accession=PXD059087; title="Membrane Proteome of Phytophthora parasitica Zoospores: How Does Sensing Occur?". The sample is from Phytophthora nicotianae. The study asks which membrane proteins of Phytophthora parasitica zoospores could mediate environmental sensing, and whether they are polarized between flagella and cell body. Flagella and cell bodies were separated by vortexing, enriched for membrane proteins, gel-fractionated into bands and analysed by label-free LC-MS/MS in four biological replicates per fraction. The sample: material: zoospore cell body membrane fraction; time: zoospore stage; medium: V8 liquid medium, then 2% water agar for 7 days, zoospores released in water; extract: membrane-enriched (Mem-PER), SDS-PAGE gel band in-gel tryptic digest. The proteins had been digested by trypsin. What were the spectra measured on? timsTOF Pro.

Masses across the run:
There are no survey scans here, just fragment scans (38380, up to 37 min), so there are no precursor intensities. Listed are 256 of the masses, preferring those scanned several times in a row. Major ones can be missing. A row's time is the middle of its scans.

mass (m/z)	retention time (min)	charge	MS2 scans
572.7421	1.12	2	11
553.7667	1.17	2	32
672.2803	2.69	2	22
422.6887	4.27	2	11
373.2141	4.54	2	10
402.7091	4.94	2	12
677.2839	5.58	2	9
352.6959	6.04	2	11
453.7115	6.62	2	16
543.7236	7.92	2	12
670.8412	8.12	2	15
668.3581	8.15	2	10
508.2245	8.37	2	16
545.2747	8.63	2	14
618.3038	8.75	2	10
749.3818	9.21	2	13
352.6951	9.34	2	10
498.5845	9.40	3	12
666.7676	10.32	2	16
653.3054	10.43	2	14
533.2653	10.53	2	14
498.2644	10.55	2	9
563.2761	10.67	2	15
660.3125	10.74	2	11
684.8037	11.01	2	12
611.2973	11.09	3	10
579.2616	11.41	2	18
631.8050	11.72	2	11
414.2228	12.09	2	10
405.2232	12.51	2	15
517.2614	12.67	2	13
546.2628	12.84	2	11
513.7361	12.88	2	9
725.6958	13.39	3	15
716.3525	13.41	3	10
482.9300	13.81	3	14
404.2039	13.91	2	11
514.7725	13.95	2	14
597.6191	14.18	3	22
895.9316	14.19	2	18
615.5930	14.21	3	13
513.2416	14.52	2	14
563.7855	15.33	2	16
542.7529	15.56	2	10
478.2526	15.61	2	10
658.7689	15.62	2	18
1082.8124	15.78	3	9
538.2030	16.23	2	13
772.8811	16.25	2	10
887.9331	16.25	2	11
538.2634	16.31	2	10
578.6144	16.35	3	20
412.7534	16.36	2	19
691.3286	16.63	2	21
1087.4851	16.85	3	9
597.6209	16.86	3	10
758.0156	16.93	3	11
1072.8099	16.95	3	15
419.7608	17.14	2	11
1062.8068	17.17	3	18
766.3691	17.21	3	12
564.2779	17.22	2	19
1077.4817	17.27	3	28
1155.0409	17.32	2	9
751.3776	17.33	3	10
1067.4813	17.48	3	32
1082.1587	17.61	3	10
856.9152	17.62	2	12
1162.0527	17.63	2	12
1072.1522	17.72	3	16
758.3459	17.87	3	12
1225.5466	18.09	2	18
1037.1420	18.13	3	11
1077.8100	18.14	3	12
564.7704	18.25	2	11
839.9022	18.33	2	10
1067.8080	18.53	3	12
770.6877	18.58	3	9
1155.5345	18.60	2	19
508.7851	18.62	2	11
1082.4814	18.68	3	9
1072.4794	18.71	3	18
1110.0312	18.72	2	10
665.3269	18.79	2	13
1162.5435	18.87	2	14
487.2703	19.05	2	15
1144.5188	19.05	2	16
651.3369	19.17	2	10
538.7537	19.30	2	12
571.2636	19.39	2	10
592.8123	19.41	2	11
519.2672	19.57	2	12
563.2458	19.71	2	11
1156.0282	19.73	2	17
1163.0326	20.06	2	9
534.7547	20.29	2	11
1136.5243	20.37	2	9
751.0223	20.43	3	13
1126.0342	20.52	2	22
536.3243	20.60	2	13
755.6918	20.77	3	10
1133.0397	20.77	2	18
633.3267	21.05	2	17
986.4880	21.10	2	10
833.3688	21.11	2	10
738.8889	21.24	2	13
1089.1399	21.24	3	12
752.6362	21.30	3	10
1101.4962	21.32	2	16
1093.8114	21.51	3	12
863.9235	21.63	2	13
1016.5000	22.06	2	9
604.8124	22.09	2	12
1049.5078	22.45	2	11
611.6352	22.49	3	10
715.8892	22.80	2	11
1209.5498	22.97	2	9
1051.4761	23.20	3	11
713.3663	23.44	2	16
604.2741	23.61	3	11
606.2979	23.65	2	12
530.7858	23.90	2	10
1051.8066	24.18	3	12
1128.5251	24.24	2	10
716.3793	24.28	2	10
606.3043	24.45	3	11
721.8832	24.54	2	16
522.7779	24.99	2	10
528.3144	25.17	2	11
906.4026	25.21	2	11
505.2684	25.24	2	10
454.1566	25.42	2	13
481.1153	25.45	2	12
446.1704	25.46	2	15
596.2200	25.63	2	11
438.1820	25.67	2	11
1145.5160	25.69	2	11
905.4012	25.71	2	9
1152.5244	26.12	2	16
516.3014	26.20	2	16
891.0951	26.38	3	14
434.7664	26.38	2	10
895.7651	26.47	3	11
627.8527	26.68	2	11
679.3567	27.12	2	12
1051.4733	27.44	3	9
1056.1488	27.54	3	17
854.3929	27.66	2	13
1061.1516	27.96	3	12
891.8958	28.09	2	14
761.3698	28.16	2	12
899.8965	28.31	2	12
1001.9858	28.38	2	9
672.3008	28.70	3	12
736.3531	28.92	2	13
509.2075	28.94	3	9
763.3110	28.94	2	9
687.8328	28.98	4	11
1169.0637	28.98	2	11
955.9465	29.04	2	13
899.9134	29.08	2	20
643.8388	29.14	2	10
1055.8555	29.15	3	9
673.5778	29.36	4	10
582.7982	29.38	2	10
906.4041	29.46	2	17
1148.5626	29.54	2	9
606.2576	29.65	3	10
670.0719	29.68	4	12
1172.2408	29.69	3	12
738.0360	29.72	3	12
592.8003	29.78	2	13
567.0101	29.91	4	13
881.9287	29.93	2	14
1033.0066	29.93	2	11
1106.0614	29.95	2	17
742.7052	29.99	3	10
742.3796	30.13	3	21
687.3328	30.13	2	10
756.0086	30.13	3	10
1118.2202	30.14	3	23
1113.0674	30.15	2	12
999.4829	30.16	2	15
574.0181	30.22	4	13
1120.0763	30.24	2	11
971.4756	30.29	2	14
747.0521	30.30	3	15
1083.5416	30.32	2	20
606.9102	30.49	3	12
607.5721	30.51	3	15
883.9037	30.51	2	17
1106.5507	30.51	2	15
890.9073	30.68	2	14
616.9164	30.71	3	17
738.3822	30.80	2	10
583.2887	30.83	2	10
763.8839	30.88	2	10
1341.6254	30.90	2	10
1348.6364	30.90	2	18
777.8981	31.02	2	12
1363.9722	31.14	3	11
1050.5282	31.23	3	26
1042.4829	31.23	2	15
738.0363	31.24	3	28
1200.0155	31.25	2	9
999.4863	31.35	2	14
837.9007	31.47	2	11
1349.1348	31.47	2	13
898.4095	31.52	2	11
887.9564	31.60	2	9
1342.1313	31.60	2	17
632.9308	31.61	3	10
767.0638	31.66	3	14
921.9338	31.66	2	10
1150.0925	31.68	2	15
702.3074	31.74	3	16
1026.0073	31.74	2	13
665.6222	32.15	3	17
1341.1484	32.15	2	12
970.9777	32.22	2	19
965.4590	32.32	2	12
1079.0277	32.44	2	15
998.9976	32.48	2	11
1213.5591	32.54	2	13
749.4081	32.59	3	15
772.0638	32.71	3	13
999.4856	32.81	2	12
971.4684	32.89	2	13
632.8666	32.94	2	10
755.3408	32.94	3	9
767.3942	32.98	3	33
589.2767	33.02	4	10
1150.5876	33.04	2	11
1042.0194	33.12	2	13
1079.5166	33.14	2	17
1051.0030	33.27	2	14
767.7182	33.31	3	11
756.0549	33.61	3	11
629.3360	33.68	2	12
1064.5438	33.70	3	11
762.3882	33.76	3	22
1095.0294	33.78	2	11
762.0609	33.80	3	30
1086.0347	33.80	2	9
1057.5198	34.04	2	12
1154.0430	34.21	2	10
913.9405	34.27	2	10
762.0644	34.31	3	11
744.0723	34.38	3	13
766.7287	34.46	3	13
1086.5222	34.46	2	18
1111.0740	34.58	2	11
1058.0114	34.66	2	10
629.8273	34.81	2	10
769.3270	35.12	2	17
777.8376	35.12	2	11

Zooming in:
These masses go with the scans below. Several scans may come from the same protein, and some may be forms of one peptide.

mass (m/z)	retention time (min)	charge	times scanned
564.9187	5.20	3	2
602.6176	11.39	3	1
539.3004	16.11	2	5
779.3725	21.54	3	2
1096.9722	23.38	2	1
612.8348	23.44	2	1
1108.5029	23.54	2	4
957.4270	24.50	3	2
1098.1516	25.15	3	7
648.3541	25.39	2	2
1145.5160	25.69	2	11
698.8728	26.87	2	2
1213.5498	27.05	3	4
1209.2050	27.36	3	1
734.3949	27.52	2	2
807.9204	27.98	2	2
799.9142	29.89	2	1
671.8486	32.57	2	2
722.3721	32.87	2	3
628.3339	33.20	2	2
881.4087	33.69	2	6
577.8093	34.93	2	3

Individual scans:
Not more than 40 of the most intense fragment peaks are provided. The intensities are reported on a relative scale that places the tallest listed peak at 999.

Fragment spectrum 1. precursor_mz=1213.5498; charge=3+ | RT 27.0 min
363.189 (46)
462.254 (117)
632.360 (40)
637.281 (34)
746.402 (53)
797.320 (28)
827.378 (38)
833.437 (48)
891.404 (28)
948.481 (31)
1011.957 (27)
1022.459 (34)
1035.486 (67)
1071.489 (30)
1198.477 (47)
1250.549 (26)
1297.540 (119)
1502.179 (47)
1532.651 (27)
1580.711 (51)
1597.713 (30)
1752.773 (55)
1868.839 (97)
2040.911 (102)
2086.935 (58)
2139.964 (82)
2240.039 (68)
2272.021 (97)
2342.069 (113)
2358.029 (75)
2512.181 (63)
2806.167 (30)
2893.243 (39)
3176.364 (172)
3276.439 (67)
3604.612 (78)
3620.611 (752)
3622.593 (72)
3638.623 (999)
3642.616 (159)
Sequences that fit: {"TYTDGVC(+57.02)GSGEAVTTVTASQTANSC(+71.04)ASDSNGIVDTK": "70%"}
Protein: a variant or close relative of Uncharacterized protein (AM587_10004340, A0A0W8CW84), if the peptide is right
Peak annotations: 363.189 -> y3+ | 462.254 -> y4+ | 632.360 -> y6+ | 746.402 -> y7+ | 833.437 -> y8+ | 948.481 -> y9+ | 1035.486 -> y10+ | 827.378 -> y16++ | 891.404 -> y17++ | 1868.839 -> y18+ | 2040.911 -> y20+ | 2139.964 -> y21+ | 2342.069 -> y23+ | 2512.181 -> y25+ | 637.281 -> b6+ | 797.320 -> b7+ | 1198.477 -> b12+ | 1297.540 -> b13+ | 2086.935 -> b21+ | 2272.021 -> b23+ | 2806.167 -> b28+ | 2893.243 -> b29+ | 3276.439 -> b33+ | 1011.957 -> y20-H2O++ | 1580.711 -> b16-H2O+ | 1752.773 -> b18-H2O+ | 3638.623 -> precursor+

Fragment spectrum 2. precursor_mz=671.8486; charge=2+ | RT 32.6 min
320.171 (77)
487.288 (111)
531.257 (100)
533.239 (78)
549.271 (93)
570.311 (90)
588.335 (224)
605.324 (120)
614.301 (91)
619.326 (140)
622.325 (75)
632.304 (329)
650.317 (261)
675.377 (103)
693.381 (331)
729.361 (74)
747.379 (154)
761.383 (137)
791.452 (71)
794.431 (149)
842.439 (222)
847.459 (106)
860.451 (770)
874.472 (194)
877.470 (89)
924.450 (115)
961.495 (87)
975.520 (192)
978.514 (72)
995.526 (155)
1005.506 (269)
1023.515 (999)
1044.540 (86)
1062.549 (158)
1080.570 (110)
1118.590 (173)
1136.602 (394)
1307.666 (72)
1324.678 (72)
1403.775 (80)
Sequences that fit: {"VYGAGTTPLYLTS": "99%"}
Protein: Uncharacterized protein (AM587_10004340, A0A0W8CW84)
Peak annotations: 693.381 -> y6+ | 794.431 -> y7+ | 1080.570 -> y11+ | 549.271 -> b6+ | 650.317 -> b7+ | 747.379 -> b8+ | 860.451 -> b9+ | 1023.515 -> b10+ | 1136.602 -> b11+ | 675.377 -> y6-H2O+ | 877.470 -> y8-H2O+ | 1062.549 -> y11-H2O+ | 531.257 -> b6-H2O+ | 632.304 -> b7-H2O+ | 729.361 -> b8-H2O+ | 842.439 -> b9-H2O+ | 1005.506 -> b10-H2O+ | 1118.590 -> b11-H2O+ | 622.325 -> a7+ | 995.526 -> a10+

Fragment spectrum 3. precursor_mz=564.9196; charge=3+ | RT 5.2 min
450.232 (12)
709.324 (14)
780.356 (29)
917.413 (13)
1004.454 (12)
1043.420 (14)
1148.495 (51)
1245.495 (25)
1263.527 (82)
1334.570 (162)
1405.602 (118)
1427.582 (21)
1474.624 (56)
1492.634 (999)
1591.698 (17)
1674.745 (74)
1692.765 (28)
Sequences that fit: {"TVSAADGSSHAC(+57.02)VSDTK": "99%"}
Protein: Uncharacterized protein (AM587_10004340, A0A0W8CW84)
Peak annotations: 709.324 -> y6+ | 780.356 -> y7+ | 917.413 -> y8+ | 1004.454 -> y9+ | 1148.495 -> y11+ | 1263.527 -> y12+ | 1334.570 -> y13+ | 1405.602 -> y14+ | 1492.634 -> y15+ | 1591.698 -> y16+ | 1474.624 -> y15-H2O+ | 1427.582 -> b15-H2O+

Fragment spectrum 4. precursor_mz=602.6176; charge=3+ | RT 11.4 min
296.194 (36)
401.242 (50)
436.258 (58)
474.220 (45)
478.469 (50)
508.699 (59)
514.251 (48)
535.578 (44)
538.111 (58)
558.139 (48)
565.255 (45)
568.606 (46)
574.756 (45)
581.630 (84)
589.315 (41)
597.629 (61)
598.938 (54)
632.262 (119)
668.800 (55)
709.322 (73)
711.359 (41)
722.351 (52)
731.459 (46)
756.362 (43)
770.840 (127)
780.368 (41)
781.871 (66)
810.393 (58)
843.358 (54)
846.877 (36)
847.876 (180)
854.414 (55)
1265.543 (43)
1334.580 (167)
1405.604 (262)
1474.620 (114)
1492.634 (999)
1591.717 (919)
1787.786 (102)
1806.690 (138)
Relative to scan 3, the neutral mass is about 113.09 Da heavier. Recurring here: that scan's y6+, y7+, y13+, y14+, y15+ and y16+.
Sequences that fit: {"LTVSAADGSSHAC(+57.02)VSDTK": "99%"}
Protein: Uncharacterized protein (AM587_10004340, A0A0W8CW84)
Peak annotations: 709.322 -> y6+ | 780.368 -> y7+ | 574.756 -> y11++ | 632.262 -> y12++ | 1334.580 -> y13+ | 1405.604 -> y14+ | 1492.634 -> y15+ | 1591.717 -> y16+ | 846.877 -> y17++ | 401.242 -> b4+ | 1474.620 -> y15-H2O+ | 296.194 -> b3-H2O+ | 770.840 -> b16-H2O++

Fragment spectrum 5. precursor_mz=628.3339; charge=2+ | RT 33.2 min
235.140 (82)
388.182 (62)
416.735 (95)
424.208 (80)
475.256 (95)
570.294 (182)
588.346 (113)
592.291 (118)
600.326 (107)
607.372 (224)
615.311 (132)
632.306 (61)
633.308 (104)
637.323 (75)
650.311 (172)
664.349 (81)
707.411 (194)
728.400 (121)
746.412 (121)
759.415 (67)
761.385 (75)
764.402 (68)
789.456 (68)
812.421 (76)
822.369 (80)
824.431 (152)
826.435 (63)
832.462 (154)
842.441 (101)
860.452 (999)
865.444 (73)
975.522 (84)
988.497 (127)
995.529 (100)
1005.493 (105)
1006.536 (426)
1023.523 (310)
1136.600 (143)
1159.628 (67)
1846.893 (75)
Against scan 2, this peptide measures about 87.03 Da lighter. Shared peaks include that scan's b7+, b9+, b10+ and b11+. Shifted by that mass: that scan's y7+ to 707.411 (y6+ here).
Sequences that fit: {"VYGAGTTPLYLT": "90%"}
Protein: Uncharacterized protein (AM587_10004340, A0A0W8CW84)
Peak annotations: 707.411 -> y6+ | 650.311 -> b7+ | 860.452 -> b9+ | 1023.523 -> b10+ | 1136.600 -> b11+ | 588.346 -> y5-H2O+ | 975.522 -> y10-H2O+ | 632.306 -> b7-H2O+ | 842.441 -> b9-H2O+ | 1005.493 -> b10-H2O+ | 235.140 -> a2+ | 832.462 -> a9+ | 475.256 -> internal TPLY

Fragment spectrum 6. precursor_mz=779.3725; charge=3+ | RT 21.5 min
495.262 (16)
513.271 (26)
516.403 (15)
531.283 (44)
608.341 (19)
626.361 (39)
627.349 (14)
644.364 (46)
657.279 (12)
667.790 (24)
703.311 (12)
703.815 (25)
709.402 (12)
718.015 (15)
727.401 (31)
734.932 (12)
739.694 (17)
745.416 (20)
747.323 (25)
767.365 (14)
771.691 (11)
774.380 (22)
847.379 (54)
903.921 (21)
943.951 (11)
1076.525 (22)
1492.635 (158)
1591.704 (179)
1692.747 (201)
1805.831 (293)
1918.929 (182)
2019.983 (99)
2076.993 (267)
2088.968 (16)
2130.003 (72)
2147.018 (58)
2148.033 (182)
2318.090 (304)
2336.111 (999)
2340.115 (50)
Sequences that fit: {"TSAGTLLTVSAADGSSHAC(+57.02)VSDTK": "99%"}
Protein: Uncharacterized protein (AM587_10004340, A0A0W8CW84)
Peak annotations: 667.790 -> y13++ | 703.311 -> y14++ | 1492.635 -> y15+ | 1591.704 -> y16+ | 1692.747 -> y17+ | 1805.831 -> y18+ | 1918.929 -> y19+ | 2019.983 -> y20+ | 2076.993 -> y21+ | 2148.033 -> y22+ | 531.283 -> b6+ | 644.364 -> b7+ | 745.416 -> b8+ | 943.951 -> b20++ | 2088.968 -> b22+ | 2130.003 -> y22-H2O+ | 513.271 -> b6-H2O+ | 626.361 -> b7-H2O+ | 727.401 -> b8-H2O+ | 2336.111 -> precursor+

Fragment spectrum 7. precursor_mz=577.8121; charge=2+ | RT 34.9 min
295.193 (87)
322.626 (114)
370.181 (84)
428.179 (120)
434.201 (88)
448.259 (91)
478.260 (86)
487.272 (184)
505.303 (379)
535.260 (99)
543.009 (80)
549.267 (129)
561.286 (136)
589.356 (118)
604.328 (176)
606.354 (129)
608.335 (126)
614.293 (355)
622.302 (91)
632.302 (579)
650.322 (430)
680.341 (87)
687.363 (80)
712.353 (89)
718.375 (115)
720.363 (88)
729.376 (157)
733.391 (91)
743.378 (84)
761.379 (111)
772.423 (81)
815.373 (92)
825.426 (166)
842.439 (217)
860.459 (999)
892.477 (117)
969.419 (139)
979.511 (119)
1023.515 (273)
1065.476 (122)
Relative to scan 5, the neutral mass is about 101.04 Da lighter. Recurring here: scan 5's b7+, b9+ and b10+. Shifted by that mass: scan 5's y6+ to 606.354 (y5+ here).
Sequences that fit: {"VYGAGTTPLYL": "99%"}
Protein: Uncharacterized protein (AM587_10004340, A0A0W8CW84)
Peak annotations: 505.303 -> y4+ | 606.354 -> y5+ | 892.477 -> y9+ | 549.267 -> b6+ | 650.322 -> b7+ | 860.459 -> b9+ | 1023.515 -> b10+ | 632.302 -> b7-H2O+ | 842.439 -> b9-H2O+

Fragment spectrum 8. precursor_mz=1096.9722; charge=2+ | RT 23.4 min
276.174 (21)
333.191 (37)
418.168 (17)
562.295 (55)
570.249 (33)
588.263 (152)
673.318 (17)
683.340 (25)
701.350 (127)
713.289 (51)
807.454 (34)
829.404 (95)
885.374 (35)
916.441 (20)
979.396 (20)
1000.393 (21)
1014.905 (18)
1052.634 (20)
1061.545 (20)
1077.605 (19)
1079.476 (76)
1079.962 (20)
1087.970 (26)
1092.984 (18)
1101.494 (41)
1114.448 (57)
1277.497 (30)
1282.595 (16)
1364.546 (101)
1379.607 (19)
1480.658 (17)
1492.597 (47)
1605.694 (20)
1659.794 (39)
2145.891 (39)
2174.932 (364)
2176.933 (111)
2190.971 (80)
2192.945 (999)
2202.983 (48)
Sequences that fit: {"SADGSAVIQSYNDATC(+47.98)GTAGTR": "90%"}
Protein: a variant or close relative of Uncharacterized protein (AM587_10004340, A0A0W8CW84)
Peak annotations: 333.191 -> y3+ | 562.295 -> y6+ | 713.289 -> y7+ | 885.374 -> y9+ | 1000.393 -> y10+ | 1114.448 -> y11+ | 1277.497 -> y12+ | 1364.546 -> y13+ | 1492.597 -> y14+ | 1605.694 -> y15+ | 588.263 -> b7+ | 701.350 -> b8+ | 829.404 -> b9+ | 916.441 -> b10+ | 1379.607 -> b14+ | 1480.658 -> b15+ | 570.249 -> b7-H2O+ | 683.340 -> b8-H2O+ | 1087.970 -> precursor-H2O++ | 2192.945 -> precursor+

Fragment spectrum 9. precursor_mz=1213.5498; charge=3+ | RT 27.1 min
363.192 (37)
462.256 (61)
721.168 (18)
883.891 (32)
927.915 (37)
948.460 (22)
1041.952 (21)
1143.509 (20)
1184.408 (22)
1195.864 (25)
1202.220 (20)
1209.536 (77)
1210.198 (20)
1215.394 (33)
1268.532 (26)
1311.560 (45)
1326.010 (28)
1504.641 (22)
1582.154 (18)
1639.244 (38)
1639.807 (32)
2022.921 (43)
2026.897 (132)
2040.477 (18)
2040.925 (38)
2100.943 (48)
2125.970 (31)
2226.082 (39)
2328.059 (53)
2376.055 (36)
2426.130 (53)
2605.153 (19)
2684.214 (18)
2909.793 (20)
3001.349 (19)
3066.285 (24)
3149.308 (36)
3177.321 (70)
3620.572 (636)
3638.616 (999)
Sequences that fit: {"TYTDGVC(+71.04)GSGEAVTTVTASQTANSC(+57.02)ASDSNGIVDTK": "30%"}
Protein: a variant or close relative of Uncharacterized protein (AM587_10004340, A0A0W8CW84), if the peptide is right
Peak annotations: 363.192 -> y3+ | 462.256 -> y4+ | 948.460 -> y9+ | 927.915 -> y18++ | 2026.897 -> y20+ | 2125.970 -> y21+ | 2328.059 -> y23+ | 2684.214 -> y27+ | 1311.560 -> b13+ | 2100.943 -> b21+ | 3177.321 -> b32+ | 3638.616 -> precursor+

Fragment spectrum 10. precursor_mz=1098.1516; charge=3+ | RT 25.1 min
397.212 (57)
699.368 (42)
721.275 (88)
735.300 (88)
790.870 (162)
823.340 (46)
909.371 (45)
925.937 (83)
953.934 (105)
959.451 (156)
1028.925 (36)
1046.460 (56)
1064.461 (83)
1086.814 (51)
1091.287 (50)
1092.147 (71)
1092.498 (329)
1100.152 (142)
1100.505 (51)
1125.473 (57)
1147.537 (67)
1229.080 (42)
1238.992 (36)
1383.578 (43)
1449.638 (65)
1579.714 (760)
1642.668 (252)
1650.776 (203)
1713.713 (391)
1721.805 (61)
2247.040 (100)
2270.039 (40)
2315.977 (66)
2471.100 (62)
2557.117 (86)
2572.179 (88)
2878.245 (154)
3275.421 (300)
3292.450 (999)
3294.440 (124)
Sequences that fit: {"SDASTC(+57.02)VTSTTC(+71.04)TGQAAPYTATSC(+57.02)TSTLSYK": "35%"}
Protein: a variant or close relative of Uncharacterized protein (AM587_10004340, A0A0W8CW84), if the peptide is right
Peak annotations: 397.212 -> y3+ | 959.451 -> y8+ | 1147.537 -> y10+ | 1579.714 -> y14+ | 1650.776 -> y15+ | 1721.805 -> y16+ | 953.934 -> y18++ | 2471.100 -> y23+ | 2572.179 -> y24+ | 721.275 -> b7+ | 909.371 -> b9+ | 1642.668 -> b16+ | 1713.713 -> b17+ | 2315.977 -> b23-H2O+ | 2878.245 -> b28-H2O+ | 1092.147 -> precursor-H2O+++ | 3292.450 -> precursor+

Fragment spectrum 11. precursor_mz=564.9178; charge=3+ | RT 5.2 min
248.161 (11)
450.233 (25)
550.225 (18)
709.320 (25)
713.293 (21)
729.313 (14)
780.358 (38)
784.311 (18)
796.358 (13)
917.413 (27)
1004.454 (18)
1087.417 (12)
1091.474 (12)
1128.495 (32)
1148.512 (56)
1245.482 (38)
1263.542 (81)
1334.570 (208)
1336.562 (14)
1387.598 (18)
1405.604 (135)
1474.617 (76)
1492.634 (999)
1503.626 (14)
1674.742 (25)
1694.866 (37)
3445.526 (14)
Same precursor as scan 3 and at about the same time. Shared peaks include that scan's y7+, y8+, y9+, y11+, y12+, y13+, y14+ and y15+.
Sequences that fit: {"TVSAADGSSHAC(+57.02)VSDTK": "99%"}
Protein: Uncharacterized protein (AM587_10004340, A0A0W8CW84)
Peak annotations: 248.161 -> y2+ | 709.320 -> y6+ | 780.358 -> y7+ | 917.413 -> y8+ | 1004.454 -> y9+ | 1091.474 -> y10+ | 1148.512 -> y11+ | 1263.542 -> y12+ | 1334.570 -> y13+ | 1405.604 -> y14+ | 1492.634 -> y15+ | 796.358 -> y16++ | 1387.598 -> y14-H2O+ | 1474.617 -> y15-H2O+

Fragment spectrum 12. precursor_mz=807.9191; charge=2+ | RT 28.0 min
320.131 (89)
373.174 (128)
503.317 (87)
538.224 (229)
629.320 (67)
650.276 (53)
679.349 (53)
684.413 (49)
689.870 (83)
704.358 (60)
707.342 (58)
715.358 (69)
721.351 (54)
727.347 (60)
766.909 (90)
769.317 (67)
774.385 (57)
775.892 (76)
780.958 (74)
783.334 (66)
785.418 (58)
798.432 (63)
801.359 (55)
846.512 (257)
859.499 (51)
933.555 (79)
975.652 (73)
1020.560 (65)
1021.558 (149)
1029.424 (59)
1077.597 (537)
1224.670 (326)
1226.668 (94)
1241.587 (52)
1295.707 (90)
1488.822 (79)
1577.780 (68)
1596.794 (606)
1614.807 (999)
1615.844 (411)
Sequences that fit: {"M(+15.99)ATAFGSSPYVIVQK": "99%"}
Protein: Uncharacterized protein (AM587_10004340, A0A0W8CW84)
Peak annotations: 846.512 -> y7+ | 933.555 -> y8+ | 1020.560 -> y9+ | 1077.597 -> y10+ | 1224.670 -> y11+ | 1295.707 -> y12+ | 320.131 -> b3+ | 538.224 -> b5+ | 769.317 -> b8+ | 1029.424 -> b10+ | 1241.587 -> b12+ | 689.870 -> y13-H2O++

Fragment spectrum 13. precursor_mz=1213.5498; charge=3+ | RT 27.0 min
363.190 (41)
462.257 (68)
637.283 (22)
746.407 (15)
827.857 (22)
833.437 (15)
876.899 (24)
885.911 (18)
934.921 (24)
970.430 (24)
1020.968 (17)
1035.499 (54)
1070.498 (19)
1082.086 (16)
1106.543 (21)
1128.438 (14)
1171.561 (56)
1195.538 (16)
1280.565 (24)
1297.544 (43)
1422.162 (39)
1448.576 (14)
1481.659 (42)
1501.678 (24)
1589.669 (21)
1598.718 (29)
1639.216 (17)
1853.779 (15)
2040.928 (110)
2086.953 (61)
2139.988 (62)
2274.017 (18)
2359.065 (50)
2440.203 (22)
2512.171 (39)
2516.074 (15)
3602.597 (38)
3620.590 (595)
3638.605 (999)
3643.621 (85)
Sequences that fit: {"TYTDGVC(+57.02)GSGEAVTTVTASQTANSC(+71.04)ASDSNGIVDTK": "40%"}
Protein: a variant or close relative of Uncharacterized protein (AM587_10004340, A0A0W8CW84), if the peptide is right
Peak annotations: 363.190 -> y3+ | 462.257 -> y4+ | 746.407 -> y7+ | 833.437 -> y8+ | 1035.499 -> y10+ | 1106.543 -> y11+ | 1280.565 -> y12+ | 1481.659 -> y14+ | 934.921 -> y18++ | 970.430 -> y19++ | 2040.928 -> y20+ | 1020.968 -> y20++ | 2139.988 -> y21+ | 1070.498 -> y21++ | 1171.561 -> y23++ | 2512.171 -> y25+ | 1501.678 -> y30++ | 637.283 -> b6+ | 1297.544 -> b13+ | 1598.718 -> b16+ | 2086.953 -> b21+ | 2359.065 -> b24+ | 2516.074 -> b25-NH3+ | 3638.605 -> precursor+

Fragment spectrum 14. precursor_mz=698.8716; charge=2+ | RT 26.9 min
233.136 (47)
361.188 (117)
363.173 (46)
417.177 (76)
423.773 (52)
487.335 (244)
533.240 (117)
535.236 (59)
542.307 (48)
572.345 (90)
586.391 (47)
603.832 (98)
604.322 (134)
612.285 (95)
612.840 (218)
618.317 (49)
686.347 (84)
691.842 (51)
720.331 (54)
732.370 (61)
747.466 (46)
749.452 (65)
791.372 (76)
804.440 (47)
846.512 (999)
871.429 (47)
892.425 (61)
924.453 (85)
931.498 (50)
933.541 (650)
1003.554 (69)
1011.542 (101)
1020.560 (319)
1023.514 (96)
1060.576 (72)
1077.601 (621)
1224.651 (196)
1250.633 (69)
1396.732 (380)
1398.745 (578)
Against scan 12, the neutral mass is about 218.10 Da lighter. The peaks in common include that scan's y7+, y8+, y9+, y10+ and y11+. Moved by the same mass: scan 12's b12+ to 1023.514 (b10+ here).
Sequences that fit: {"TAFGSSPYVIVQK": "99%"}
Protein: Uncharacterized protein (AM587_10004340, A0A0W8CW84)
Peak annotations: 586.391 -> y5+ | 749.452 -> y6+ | 846.512 -> y7+ | 933.541 -> y8+ | 1020.560 -> y9+ | 1077.601 -> y10+ | 1224.651 -> y11+ | 612.840 -> y11++ | 1023.514 -> b10+ | 1250.633 -> b12+ | 1003.554 -> y9-NH3+ | 1060.576 -> y10-NH3+ | 603.832 -> y11-H2O++ | 604.322 -> y11-NH3++ | 533.240 -> b6-H2O+ | 892.425 -> b9-H2O+ | 572.345 -> internal PYVIV

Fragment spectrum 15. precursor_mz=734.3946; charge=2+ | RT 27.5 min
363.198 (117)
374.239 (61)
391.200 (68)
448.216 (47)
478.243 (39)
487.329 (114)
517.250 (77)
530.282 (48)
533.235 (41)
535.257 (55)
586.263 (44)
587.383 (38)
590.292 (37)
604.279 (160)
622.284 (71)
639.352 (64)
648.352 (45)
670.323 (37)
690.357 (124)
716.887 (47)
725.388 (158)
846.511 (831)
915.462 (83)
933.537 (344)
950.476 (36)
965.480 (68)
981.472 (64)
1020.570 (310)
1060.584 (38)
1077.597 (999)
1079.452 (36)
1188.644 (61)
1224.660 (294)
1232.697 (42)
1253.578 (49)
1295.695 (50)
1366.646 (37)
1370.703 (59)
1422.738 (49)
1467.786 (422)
Relative to scan 14, the neutral mass is about 71.05 Da heavier. Recurring here: scan 14's y7+, y8+, y9+, y10+ and y11+. Shifted by that mass, divided by the ion's charge: that scan's y11++ to 648.352 (y12++ here).
Sequences that fit: {"ATAFGSSPYVIVQK": "99%"}
Protein: Uncharacterized protein (AM587_10004340, A0A0W8CW84)
Peak annotations: 374.239 -> y3+ | 487.329 -> y4+ | 846.511 -> y7+ | 933.537 -> y8+ | 1020.570 -> y9+ | 1077.597 -> y10+ | 1224.660 -> y11+ | 1295.695 -> y12+ | 648.352 -> y12++ | 391.200 -> b4+ | 448.216 -> b5+ | 535.257 -> b6+ | 622.284 -> b7+ | 981.472 -> b10+ | 1060.584 -> y10-NH3+ | 639.352 -> y12-H2O++ | 690.357 -> y13-NH3++ | 517.250 -> b6-H2O+ | 604.279 -> b7-H2O+ | 725.388 -> precursor-H2O++ | 1467.786 -> precursor+

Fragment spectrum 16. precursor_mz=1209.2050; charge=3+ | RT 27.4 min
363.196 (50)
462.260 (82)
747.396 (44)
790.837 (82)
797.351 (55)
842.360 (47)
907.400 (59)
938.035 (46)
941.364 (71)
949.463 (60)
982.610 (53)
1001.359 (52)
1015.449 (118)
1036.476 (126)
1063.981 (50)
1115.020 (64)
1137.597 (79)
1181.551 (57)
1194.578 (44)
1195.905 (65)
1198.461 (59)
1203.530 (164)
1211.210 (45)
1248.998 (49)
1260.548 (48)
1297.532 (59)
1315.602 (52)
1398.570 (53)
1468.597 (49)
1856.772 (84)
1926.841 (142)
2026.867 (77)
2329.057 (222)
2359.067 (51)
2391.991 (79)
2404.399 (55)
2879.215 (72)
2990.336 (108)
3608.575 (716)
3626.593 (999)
Sequences that fit: {"TYTDGVC(+57.02)GSGEAVTTVTASQTANSC(+57.02)ASDSN(+0.98)GIVDTK": "85%"}
Protein: a variant or close relative of Uncharacterized protein (AM587_10004340, A0A0W8CW84)
Peak annotations: 462.260 -> y4+ | 747.396 -> y7+ | 949.463 -> y9+ | 1036.476 -> y10+ | 1468.597 -> y14+ | 1926.841 -> y19+ | 1063.981 -> y21++ | 2329.057 -> y23+ | 941.364 -> b9+ | 1198.461 -> b12+ | 1297.532 -> b13+ | 1398.570 -> b14+ | 2359.067 -> b24+ | 2879.215 -> b29+ | 1203.530 -> precursor-NH3+++

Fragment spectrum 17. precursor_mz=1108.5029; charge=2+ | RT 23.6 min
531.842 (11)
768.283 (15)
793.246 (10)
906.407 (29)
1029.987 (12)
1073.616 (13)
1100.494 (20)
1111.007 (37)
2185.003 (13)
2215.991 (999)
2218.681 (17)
Sequences that fit: {"SAD(+14.02)GSAVIQSYNDATC(+57.02)GTAGTR": "15%", "SADGSAVIQSYND(+14.02)ATC(+57.02)GTAGTR": "15%"}
Protein: a variant or close relative of Uncharacterized protein (AM587_10004340, A0A0W8CW84), if the peptide is right
Peak annotations for the first candidate: 2215.991 -> precursor+

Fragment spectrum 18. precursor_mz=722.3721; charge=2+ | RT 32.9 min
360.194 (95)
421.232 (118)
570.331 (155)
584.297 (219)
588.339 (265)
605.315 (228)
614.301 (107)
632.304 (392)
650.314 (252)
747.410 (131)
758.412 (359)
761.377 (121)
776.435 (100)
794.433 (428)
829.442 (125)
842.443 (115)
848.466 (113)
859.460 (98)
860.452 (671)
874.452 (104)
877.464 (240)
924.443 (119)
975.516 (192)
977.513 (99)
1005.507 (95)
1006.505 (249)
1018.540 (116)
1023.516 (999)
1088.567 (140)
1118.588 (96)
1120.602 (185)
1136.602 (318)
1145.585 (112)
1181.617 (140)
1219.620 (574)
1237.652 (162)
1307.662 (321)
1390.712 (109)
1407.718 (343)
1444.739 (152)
Compared with scan 2, this peptide measures about 101.05 Da heavier. Recurring here: that scan's b7+, b9+, b10+ and b11+. Moved by the same mass: that scan's y6+ to 794.433 (y7+ here), y11+ to 1181.617 (y12+ here).
Sequences that fit: {"VYGAGTTPLYLTST": "90%"}
Protein: Uncharacterized protein (AM587_10004340, A0A0W8CW84)
Peak annotations: 421.232 -> y4+ | 584.297 -> y5+ | 794.433 -> y7+ | 1181.617 -> y12+ | 650.314 -> b7+ | 860.452 -> b9+ | 1023.516 -> b10+ | 1136.602 -> b11+ | 1237.652 -> b12+ | 877.464 -> y8-H2O+ | 632.304 -> b7-H2O+ | 842.443 -> b9-H2O+ | 1005.507 -> b10-H2O+ | 1118.588 -> b11-H2O+ | 1219.620 -> b12-H2O+ | 588.339 -> internal PLYLT

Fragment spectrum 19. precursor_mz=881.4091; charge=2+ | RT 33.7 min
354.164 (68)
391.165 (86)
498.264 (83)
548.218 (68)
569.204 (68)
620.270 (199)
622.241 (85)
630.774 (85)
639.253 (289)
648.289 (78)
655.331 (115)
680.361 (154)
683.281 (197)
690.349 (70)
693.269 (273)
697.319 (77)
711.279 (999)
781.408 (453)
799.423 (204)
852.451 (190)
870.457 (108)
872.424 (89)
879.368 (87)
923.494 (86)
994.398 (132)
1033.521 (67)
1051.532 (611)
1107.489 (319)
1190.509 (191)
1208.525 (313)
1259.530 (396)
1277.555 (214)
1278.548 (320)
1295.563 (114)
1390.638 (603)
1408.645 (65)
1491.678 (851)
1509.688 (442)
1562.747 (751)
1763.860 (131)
Sequences that fit: {"YSSAC(+57.02)AAPADITSITAY": "99%"}
Protein: Uncharacterized protein (AM587_10004340, A0A0W8CW84)
Peak annotations: 354.164 -> y3+ | 655.331 -> y6+ | 1051.532 -> y10+ | 569.204 -> b5+ | 711.279 -> b7+ | 879.368 -> b9+ | 994.398 -> b10+ | 1107.489 -> b11+ | 1208.525 -> b12+ | 1295.563 -> b13+ | 1408.645 -> b14+ | 1509.688 -> b15+ | 1033.521 -> y10-H2O+ | 391.165 -> b4-H2O+ | 693.269 -> b7-H2O+ | 1190.509 -> b12-H2O+ | 1277.555 -> b13-H2O+ | 1390.638 -> b14-H2O+ | 1491.678 -> b15-H2O+ | 683.281 -> a7+ | 1278.548 -> b13-H2O+ isotope

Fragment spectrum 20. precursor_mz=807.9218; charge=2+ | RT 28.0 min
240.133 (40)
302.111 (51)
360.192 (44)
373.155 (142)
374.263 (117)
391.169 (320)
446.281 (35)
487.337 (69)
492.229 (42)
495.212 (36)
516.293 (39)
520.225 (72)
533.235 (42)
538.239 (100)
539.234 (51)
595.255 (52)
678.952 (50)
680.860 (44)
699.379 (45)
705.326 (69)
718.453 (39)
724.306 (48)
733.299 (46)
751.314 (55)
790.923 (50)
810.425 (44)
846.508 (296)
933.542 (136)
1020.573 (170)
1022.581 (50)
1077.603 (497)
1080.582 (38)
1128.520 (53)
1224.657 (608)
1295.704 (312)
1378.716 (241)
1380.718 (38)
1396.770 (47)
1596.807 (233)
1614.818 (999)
Same precursor as scan 12 and at about the same time. The peaks in common include that scan's y7+, y8+, y9+, y10+, y11+ and y12+.
Sequences that fit: {"M(+15.99)ATAFGSSPYVIVQK": "99%"}
Protein: Uncharacterized protein (AM587_10004340, A0A0W8CW84)
Peak annotations: 846.508 -> y7+ | 933.542 -> y8+ | 1020.573 -> y9+ | 1077.603 -> y10+ | 1224.657 -> y11+ | 1295.704 -> y12+ | 1396.770 -> y13+ | 391.169 -> b4+ | 538.239 -> b5+ | 595.255 -> b6+ | 1128.520 -> b11+ | 1378.716 -> y13-H2O+ | 302.111 -> b3-H2O+ | 373.155 -> b4-H2O+ | 520.225 -> b5-H2O+ | 705.326 -> b8-CH4SO+ | 751.314 -> b8-H2O+ | 1614.818 -> precursor+ | 360.192 -> internal PYV

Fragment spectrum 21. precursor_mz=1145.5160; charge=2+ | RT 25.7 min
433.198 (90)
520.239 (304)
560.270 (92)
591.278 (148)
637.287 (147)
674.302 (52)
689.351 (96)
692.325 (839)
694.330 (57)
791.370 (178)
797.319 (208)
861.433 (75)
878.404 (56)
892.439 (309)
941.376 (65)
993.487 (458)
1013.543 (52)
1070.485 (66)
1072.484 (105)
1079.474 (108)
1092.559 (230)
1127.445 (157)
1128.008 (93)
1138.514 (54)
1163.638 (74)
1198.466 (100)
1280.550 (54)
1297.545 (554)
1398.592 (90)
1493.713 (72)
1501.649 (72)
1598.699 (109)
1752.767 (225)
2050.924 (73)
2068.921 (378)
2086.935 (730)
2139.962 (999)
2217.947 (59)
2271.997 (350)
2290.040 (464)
Against scan 16, the neutral mass is about 1335.58 Da lighter. Recurring here: scan 16's b9+, b12+, b13+ and b14+. Shifted by that mass: scan 16's y19+ to 591.278 (y6+ here), y23+ to 993.487 (y10+ here).
Sequences that fit: {"TYTDGVC(+57.02)GSGEAVTTVTASQTAN": "99%"}
Protein: a variant or close relative of Uncharacterized protein (AM587_10004340, A0A0W8CW84)
Peak annotations: 520.239 -> y5+ | 591.278 -> y6+ | 692.325 -> y7+ | 892.439 -> y9+ | 993.487 -> y10+ | 1092.559 -> y11+ | 1493.713 -> y16+ | 637.287 -> b6+ | 797.319 -> b7+ | 941.376 -> b9+ | 1127.445 -> b11+ | 1198.466 -> b12+ | 1297.545 -> b13+ | 1398.592 -> b14+ | 1598.699 -> b16+ | 2086.935 -> b21+ | 1752.767 -> b18-H2O+ | 2068.921 -> b21-H2O+ | 2139.962 -> b22-H2O+ | 2290.040 -> precursor+

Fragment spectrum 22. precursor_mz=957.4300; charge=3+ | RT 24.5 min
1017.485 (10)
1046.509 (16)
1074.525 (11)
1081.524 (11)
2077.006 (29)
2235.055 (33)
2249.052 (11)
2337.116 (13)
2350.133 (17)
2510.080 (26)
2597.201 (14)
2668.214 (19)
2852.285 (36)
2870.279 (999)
Sequences that fit: {"SDASC(+57.02)TSAGTLLTVSAADGSTHAC(+57.02)VSDTK": "60%"}
Protein: a variant or close relative of Uncharacterized protein (AM587_10004340, A0A0W8CW84), if the peptide is right
Peak annotations: 1017.485 -> y20++ | 1081.524 -> y22++ | 2249.052 -> y23+ | 2350.133 -> y24+ | 2597.201 -> y26+ | 2668.214 -> y27+ | 2870.279 -> precursor+

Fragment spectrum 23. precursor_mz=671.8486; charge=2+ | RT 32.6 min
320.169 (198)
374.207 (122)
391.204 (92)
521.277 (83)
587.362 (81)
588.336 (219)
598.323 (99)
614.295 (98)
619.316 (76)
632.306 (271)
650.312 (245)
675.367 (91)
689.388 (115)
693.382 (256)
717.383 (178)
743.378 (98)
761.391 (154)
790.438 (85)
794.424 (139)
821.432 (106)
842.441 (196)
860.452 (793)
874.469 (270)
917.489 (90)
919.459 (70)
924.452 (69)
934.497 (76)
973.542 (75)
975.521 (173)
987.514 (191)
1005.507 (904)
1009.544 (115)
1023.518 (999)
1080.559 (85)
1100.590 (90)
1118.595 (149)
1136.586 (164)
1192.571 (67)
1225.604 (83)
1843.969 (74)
Same precursor as scan 2 and at about the same time. Shared peaks include that scan's b7+, b9+, b10+, b11+, y6+, y7+ and y11+.
Sequences that fit: {"VYGAGTTPLYLTS": "99%"}
Protein: Uncharacterized protein (AM587_10004340, A0A0W8CW84)
Peak annotations: 693.382 -> y6+ | 794.424 -> y7+ | 1080.559 -> y11+ | 391.204 -> b4+ | 650.312 -> b7+ | 860.452 -> b9+ | 1023.518 -> b10+ | 1136.586 -> b11+ | 675.367 -> y6-H2O+ | 934.497 -> y9-H2O+ | 1225.604 -> y12-H2O+ | 632.306 -> b7-H2O+ | 842.441 -> b9-H2O+ | 1005.507 -> b10-H2O+ | 1118.595 -> b11-H2O+ | 374.207 -> internal PLY | 588.336 -> internal PLYLT

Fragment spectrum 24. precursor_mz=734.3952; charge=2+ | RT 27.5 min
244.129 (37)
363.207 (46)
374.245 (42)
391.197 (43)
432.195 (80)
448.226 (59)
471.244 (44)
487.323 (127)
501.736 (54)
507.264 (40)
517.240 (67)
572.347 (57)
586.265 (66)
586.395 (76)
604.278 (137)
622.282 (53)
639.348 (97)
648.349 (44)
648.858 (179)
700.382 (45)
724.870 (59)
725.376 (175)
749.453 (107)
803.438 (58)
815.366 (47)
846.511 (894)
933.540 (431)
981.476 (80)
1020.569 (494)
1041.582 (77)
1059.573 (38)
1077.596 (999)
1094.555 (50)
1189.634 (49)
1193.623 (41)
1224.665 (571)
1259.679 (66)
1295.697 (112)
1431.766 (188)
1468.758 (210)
Same precursor as scan 15 and at about the same time. The peaks in common include that scan's y4+, y7+, y8+, y9+, y10+, y11+, y12+ and y12++.
Sequences that fit: {"ATAFGSSPYVIVQK": "99%"}
Protein: Uncharacterized protein (AM587_10004340, A0A0W8CW84)
Peak annotations: 374.245 -> y3+ | 487.323 -> y4+ | 586.395 -> y5+ | 749.453 -> y6+ | 846.511 -> y7+ | 933.540 -> y8+ | 1020.569 -> y9+ | 1077.596 -> y10+ | 1224.665 -> y11+ | 1295.697 -> y12+ | 648.349 -> y12++ | 244.129 -> b3+ | 391.197 -> b4+ | 448.226 -> b5+ | 622.282 -> b7+ | 981.476 -> b10+ | 1094.555 -> b11+ | 1193.623 -> b12+ | 1059.573 -> y10-H2O+ | 639.348 -> y12-H2O++ | 517.240 -> b6-H2O+ | 604.278 -> b7-H2O+ | 572.347 -> internal PYVIV

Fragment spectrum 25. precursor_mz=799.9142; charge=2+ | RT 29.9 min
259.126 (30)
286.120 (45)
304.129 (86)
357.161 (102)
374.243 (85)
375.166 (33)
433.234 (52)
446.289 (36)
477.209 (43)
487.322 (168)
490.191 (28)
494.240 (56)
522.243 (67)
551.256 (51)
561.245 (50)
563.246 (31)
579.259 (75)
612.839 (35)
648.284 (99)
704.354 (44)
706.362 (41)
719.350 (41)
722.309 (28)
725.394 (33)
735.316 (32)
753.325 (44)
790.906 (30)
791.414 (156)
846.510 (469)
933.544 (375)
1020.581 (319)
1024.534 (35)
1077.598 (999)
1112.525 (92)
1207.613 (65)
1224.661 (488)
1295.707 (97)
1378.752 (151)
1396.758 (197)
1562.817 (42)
Against scan 12, the neutral mass is about 16.01 Da lighter. Recurring here: that scan's y7+, y8+, y9+, y10+, y11+ and y12+. Shifted by that mass: scan 12's b3+ to 304.129, b8+ to 753.325.
Sequences that fit: {"MATAFGSSPYVIVQK": "99%"}
Protein: Uncharacterized protein (AM587_10004340, A0A0W8CW84)
Peak annotations: 374.243 -> y3+ | 487.322 -> y4+ | 846.510 -> y7+ | 933.544 -> y8+ | 1020.581 -> y9+ | 1077.598 -> y10+ | 1224.661 -> y11+ | 612.839 -> y11++ | 1295.707 -> y12+ | 1396.758 -> y13+ | 304.129 -> b3+ | 375.166 -> b4+ | 522.243 -> b5+ | 579.259 -> b6+ | 753.325 -> b8+ | 1112.525 -> b11+ | 1207.613 -> y11-NH3+ | 1378.752 -> y13-H2O+ | 725.394 -> y14-H2O++ | 286.120 -> b3-H2O+ | 357.161 -> b4-H2O+ | 561.245 -> b6-H2O+ | 648.284 -> b7-H2O+ | 735.316 -> b8-H2O+ | 790.906 -> precursor-H2O++ | 791.414 -> precursor-NH3++

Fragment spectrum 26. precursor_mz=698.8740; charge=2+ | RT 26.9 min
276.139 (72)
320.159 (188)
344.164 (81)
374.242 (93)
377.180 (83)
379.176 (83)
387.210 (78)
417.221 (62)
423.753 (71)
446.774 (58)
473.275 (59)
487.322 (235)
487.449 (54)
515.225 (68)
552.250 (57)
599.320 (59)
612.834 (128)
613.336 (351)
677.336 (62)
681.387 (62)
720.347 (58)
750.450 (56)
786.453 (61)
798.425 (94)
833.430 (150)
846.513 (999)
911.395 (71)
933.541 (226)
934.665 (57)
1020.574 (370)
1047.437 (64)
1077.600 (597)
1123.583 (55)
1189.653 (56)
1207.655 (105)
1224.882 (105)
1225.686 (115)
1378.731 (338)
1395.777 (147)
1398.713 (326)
The same precursor as scan 14 and at about the same time. Recurring here: scan 14's y7+, y8+, y9+, y10+ and y11++.
Sequences that fit: {"TAFGSSPYVIVQK": "99%"}
Protein: Uncharacterized protein (AM587_10004340, A0A0W8CW84)
Peak annotations: 374.242 -> y3+ | 487.322 -> y4+ | 846.513 -> y7+ | 423.753 -> y7++ | 933.541 -> y8+ | 1020.574 -> y9+ | 1077.600 -> y10+ | 612.834 -> y11++ | 320.159 -> b3+ | 377.180 -> b4+ | 1207.655 -> y11-NH3+ | 473.275 -> internal PYVI

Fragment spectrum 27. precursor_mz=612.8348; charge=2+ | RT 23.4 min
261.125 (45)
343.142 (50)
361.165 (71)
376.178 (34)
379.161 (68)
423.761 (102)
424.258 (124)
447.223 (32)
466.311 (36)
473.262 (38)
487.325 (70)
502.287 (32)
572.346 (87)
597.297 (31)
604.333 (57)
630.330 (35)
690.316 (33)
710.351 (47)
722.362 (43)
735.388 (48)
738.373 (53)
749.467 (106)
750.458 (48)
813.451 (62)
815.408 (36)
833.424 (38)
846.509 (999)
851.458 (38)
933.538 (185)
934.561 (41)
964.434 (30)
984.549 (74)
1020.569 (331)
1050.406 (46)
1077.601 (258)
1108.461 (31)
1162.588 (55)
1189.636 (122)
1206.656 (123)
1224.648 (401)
Relative to scan 14, the neutral mass is about 172.07 Da lighter. Recurring here: scan 14's y6+, y7+, y8+, y9+ and y10+.
Sequences that fit: {"FGSSPYVIVQK": "99%"}
Protein: Uncharacterized protein (AM587_10004340, A0A0W8CW84)
Peak annotations: 487.325 -> y4+ | 749.467 -> y6+ | 846.509 -> y7+ | 423.761 -> y7++ | 933.538 -> y8+ | 1020.569 -> y9+ | 1077.601 -> y10+ | 379.161 -> b4+ | 833.424 -> b8-H2O+ | 604.333 -> precursor-NH3++ | 261.125 -> internal PY | 447.223 -> internal SPYV | 572.346 -> internal PYVIV

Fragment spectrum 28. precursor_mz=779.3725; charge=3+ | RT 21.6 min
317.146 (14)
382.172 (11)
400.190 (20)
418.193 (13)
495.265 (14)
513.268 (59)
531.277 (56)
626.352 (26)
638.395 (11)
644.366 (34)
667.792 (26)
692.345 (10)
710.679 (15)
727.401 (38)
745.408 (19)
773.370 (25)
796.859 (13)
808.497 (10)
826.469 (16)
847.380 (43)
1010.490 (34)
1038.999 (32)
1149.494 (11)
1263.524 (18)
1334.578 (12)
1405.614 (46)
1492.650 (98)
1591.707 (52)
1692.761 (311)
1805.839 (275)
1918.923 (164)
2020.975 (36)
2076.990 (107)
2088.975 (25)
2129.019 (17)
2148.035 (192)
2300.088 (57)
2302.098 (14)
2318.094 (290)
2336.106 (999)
Same precursor as scan 6 and at about the same time. Recurring here: scan 6's y13++, y15+, y16+, y17+, y18+, y19+, y21+ and y22+.
Sequences that fit: {"TSAGTLLTVSAADGSSHAC(+57.02)VSDTK": "99%"}
Protein: Uncharacterized protein (AM587_10004340, A0A0W8CW84)
Peak annotations: 1263.524 -> y12+ | 1334.578 -> y13+ | 667.792 -> y13++ | 1405.614 -> y14+ | 1492.650 -> y15+ | 1591.707 -> y16+ | 1692.761 -> y17+ | 1805.839 -> y18+ | 1918.923 -> y19+ | 1010.490 -> y20++ | 2076.990 -> y21+ | 1038.999 -> y21++ | 2148.035 -> y22+ | 317.146 -> b4+ | 418.193 -> b5+ | 531.277 -> b6+ | 644.366 -> b7+ | 745.408 -> b8+ | 2088.975 -> b22+ | 382.172 -> y7-NH3++ | 400.190 -> b5-H2O+ | 513.268 -> b6-H2O+ | 626.352 -> b7-H2O+ | 727.401 -> b8-H2O+ | 826.469 -> b9-H2O+ | 773.370 -> precursor-H2O+++ | 2336.106 -> precursor+

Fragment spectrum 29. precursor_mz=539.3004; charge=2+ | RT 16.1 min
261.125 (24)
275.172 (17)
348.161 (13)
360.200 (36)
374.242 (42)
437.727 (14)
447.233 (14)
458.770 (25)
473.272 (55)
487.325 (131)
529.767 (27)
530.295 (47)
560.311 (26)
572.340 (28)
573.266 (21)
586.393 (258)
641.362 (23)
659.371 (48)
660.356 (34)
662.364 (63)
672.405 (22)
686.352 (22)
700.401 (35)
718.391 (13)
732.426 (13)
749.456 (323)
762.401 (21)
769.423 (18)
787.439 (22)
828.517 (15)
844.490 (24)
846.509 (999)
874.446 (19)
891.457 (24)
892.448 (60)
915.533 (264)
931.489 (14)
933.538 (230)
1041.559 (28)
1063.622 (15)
Compared with scan 27, the neutral mass is about 147.07 Da lighter. Recurring here: that scan's y4+, y6+, y7+ and y8+.
Sequences that fit: {"GSSPYVIVQK": "99%"}
Protein: Uncharacterized protein (AM587_10004340, A0A0W8CW84)
Peak annotations: 275.172 -> y2+ | 374.242 -> y3+ | 487.325 -> y4+ | 586.393 -> y5+ | 749.456 -> y6+ | 846.509 -> y7+ | 933.538 -> y8+ | 931.489 -> b9+ | 732.426 -> y6-NH3+ | 915.533 -> y8-H2O+ | 573.266 -> b6-H2O+ | 686.352 -> b7-H2O+ | 530.295 -> precursor-H2O++ | 261.125 -> internal PY | 700.401 -> internal PYVIVQ

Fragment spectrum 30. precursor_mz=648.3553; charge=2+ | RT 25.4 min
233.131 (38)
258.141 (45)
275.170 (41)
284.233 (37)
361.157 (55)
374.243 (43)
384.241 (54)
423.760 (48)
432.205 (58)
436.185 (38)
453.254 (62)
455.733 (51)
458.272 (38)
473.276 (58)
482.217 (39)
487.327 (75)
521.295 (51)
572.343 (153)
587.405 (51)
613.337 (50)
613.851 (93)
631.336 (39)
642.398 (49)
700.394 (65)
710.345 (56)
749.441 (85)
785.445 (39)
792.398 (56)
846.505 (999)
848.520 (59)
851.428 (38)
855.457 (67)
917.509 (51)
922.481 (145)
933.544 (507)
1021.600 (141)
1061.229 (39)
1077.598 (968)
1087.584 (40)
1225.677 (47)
Compared with scan 27, the neutral mass is about 71.04 Da heavier. Recurring here: that scan's y4+, y7+, y7++, y8+ and y10+.
Sequences that fit: {"AFGSSPYVIVQK": "99%"}
Protein: Uncharacterized protein (AM587_10004340, A0A0W8CW84)
Peak annotations: 275.170 -> y2+ | 374.243 -> y3+ | 487.327 -> y4+ | 749.441 -> y6+ | 846.505 -> y7+ | 423.760 -> y7++ | 933.544 -> y8+ | 1077.598 -> y10+ | 922.481 -> b9+ | 258.141 -> y2-NH3+ | 458.272 -> y8-H2O++ | 473.276 -> internal PYVI | 572.343 -> internal PYVIV

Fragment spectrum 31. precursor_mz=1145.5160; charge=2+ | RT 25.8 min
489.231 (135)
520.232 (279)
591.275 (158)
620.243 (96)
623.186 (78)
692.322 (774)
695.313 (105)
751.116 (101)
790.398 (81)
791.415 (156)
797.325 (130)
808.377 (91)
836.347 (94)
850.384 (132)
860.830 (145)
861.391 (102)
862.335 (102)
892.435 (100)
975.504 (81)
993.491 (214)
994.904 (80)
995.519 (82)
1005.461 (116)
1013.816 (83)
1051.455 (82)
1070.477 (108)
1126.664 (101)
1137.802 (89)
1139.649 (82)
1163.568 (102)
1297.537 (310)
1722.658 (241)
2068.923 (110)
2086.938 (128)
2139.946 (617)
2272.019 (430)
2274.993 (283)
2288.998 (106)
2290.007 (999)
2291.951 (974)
The same precursor as scan 21 and at about the same time. The peaks in common include that scan's b7+, b13+, b21+, y5+, y6+, y7+, y9+ and y10+.
Sequences that fit: {"TYTDGVC(+57.02)GSGEAVTTVTASQTAN": "90%"}
Protein: a variant or close relative of Uncharacterized protein (AM587_10004340, A0A0W8CW84)
Peak annotations: 520.232 -> y5+ | 591.275 -> y6+ | 692.322 -> y7+ | 892.435 -> y9+ | 993.491 -> y10+ | 1163.568 -> y12+ | 797.325 -> b7+ | 1297.537 -> b13+ | 2086.938 -> b21+ | 2068.923 -> b21-H2O+ | 2139.946 -> b22-H2O+ | 2290.007 -> precursor+

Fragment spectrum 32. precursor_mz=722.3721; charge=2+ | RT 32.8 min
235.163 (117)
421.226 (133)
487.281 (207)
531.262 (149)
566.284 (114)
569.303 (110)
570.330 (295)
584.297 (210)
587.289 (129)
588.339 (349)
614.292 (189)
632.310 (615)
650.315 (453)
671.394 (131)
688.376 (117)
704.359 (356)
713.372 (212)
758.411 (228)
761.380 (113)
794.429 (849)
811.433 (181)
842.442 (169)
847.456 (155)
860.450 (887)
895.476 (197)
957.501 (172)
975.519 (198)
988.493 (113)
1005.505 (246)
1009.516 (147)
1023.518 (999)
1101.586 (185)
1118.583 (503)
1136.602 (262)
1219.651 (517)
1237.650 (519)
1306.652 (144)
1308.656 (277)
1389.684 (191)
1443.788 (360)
Same precursor as scan 18 and at about the same time. Recurring here: scan 18's b7+, b9+, b10+, b11+, b12+, y4+, y5+ and y7+.
Sequences that fit: {"VYGAGTTPLYLTST": "90%"}
Protein: Uncharacterized protein (AM587_10004340, A0A0W8CW84)
Peak annotations: 421.226 -> y4+ | 584.297 -> y5+ | 794.429 -> y7+ | 895.476 -> y8+ | 650.315 -> b7+ | 860.450 -> b9+ | 1023.518 -> b10+ | 1136.602 -> b11+ | 1237.650 -> b12+ | 566.284 -> y5-H2O+ | 531.262 -> b6-H2O+ | 632.310 -> b7-H2O+ | 842.442 -> b9-H2O+ | 1005.505 -> b10-H2O+ | 1118.583 -> b11-H2O+ | 1219.651 -> b12-H2O+ | 1306.652 -> b13-H2O+ | 713.372 -> precursor-H2O++ | 588.339 -> internal PLYLT

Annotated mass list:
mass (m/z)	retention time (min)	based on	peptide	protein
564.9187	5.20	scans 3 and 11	TVSAADGSSHAC(+57.02)VSDTK	Uncharacterized protein (A0A0W8CW84)
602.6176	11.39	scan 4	LTVSAADGSSHAC(+57.02)VSDTK	Uncharacterized protein (A0A0W8CW84)
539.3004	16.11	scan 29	GSSPYVIVQK	Uncharacterized protein (A0A0W8CW84)
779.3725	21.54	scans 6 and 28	TSAGTLLTVSAADGSSHAC(+57.02)VSDTK	Uncharacterized protein (A0A0W8CW84)
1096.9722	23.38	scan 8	SADGSAVIQSYNDATC(+47.98)GTAGTR	a variant or close relative of Uncharacterized protein (A0A0W8CW84)
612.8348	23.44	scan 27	FGSSPYVIVQK	Uncharacterized protein (A0A0W8CW84)
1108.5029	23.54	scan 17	SAD(+14.02)GSAVIQSYNDATC(+57.02)GTAGTR (only a guess)	a variant or close relative of Uncharacterized protein (A0A0W8CW84), if the peptide is right
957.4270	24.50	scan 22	SDASC(+57.02)TSAGTLLTVSAADGSTHAC(+57.02)VSDTK (uncertain)	a variant or close relative of Uncharacterized protein (A0A0W8CW84), if the peptide is right
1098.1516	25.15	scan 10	SDASTC(+57.02)VTSTTC(+71.04)TGQAAPYTATSC(+57.02)TSTLSYK (only a guess)	a variant or close relative of Uncharacterized protein (A0A0W8CW84), if the peptide is right
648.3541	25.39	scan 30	AFGSSPYVIVQK	Uncharacterized protein (A0A0W8CW84)
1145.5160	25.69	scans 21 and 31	TYTDGVC(+57.02)GSGEAVTTVTASQTAN	a variant or close relative of Uncharacterized protein (A0A0W8CW84)
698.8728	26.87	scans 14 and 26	TAFGSSPYVIVQK	Uncharacterized protein (A0A0W8CW84)
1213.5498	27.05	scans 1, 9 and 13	TYTDGVC(+57.02)GSGEAVTTVTASQTANSC(+71.04)ASDSNGIVDTK (uncertain)	a variant or close relative of Uncharacterized protein (A0A0W8CW84), if the peptide is right
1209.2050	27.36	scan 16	TYTDGVC(+57.02)GSGEAVTTVTASQTANSC(+57.02)ASDSN(+0.98)GIVDTK	a variant or close relative of Uncharacterized protein (A0A0W8CW84)
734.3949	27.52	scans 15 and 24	ATAFGSSPYVIVQK	Uncharacterized protein (A0A0W8CW84)
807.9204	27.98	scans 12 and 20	M(+15.99)ATAFGSSPYVIVQK	Uncharacterized protein (A0A0W8CW84)
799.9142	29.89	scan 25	MATAFGSSPYVIVQK	Uncharacterized protein (A0A0W8CW84)
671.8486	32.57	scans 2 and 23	VYGAGTTPLYLTS	Uncharacterized protein (A0A0W8CW84)
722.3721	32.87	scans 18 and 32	VYGAGTTPLYLTST	Uncharacterized protein (A0A0W8CW84)
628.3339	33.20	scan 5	VYGAGTTPLYLT	Uncharacterized protein (A0A0W8CW84)
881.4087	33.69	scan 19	YSSAC(+57.02)AAPADITSITAY	Uncharacterized protein (A0A0W8CW84)
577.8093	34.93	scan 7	VYGAGTTPLYL	Uncharacterized protein (A0A0W8CW84)

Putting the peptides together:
- Scans 2, 3, 4, 5, 6, 7, 8, 11, 12, 14, 15, 16, 18, 19, 20, 21, 23, 24, 25, 26, 27, 28, 29, 30, 31 and 32: 17 peptides of Uncharacterized protein (AM587_10004340, A0A0W8CW84) or of its close relatives. Scans 1, 9, 10, 13, 17 and 22 may belong here too.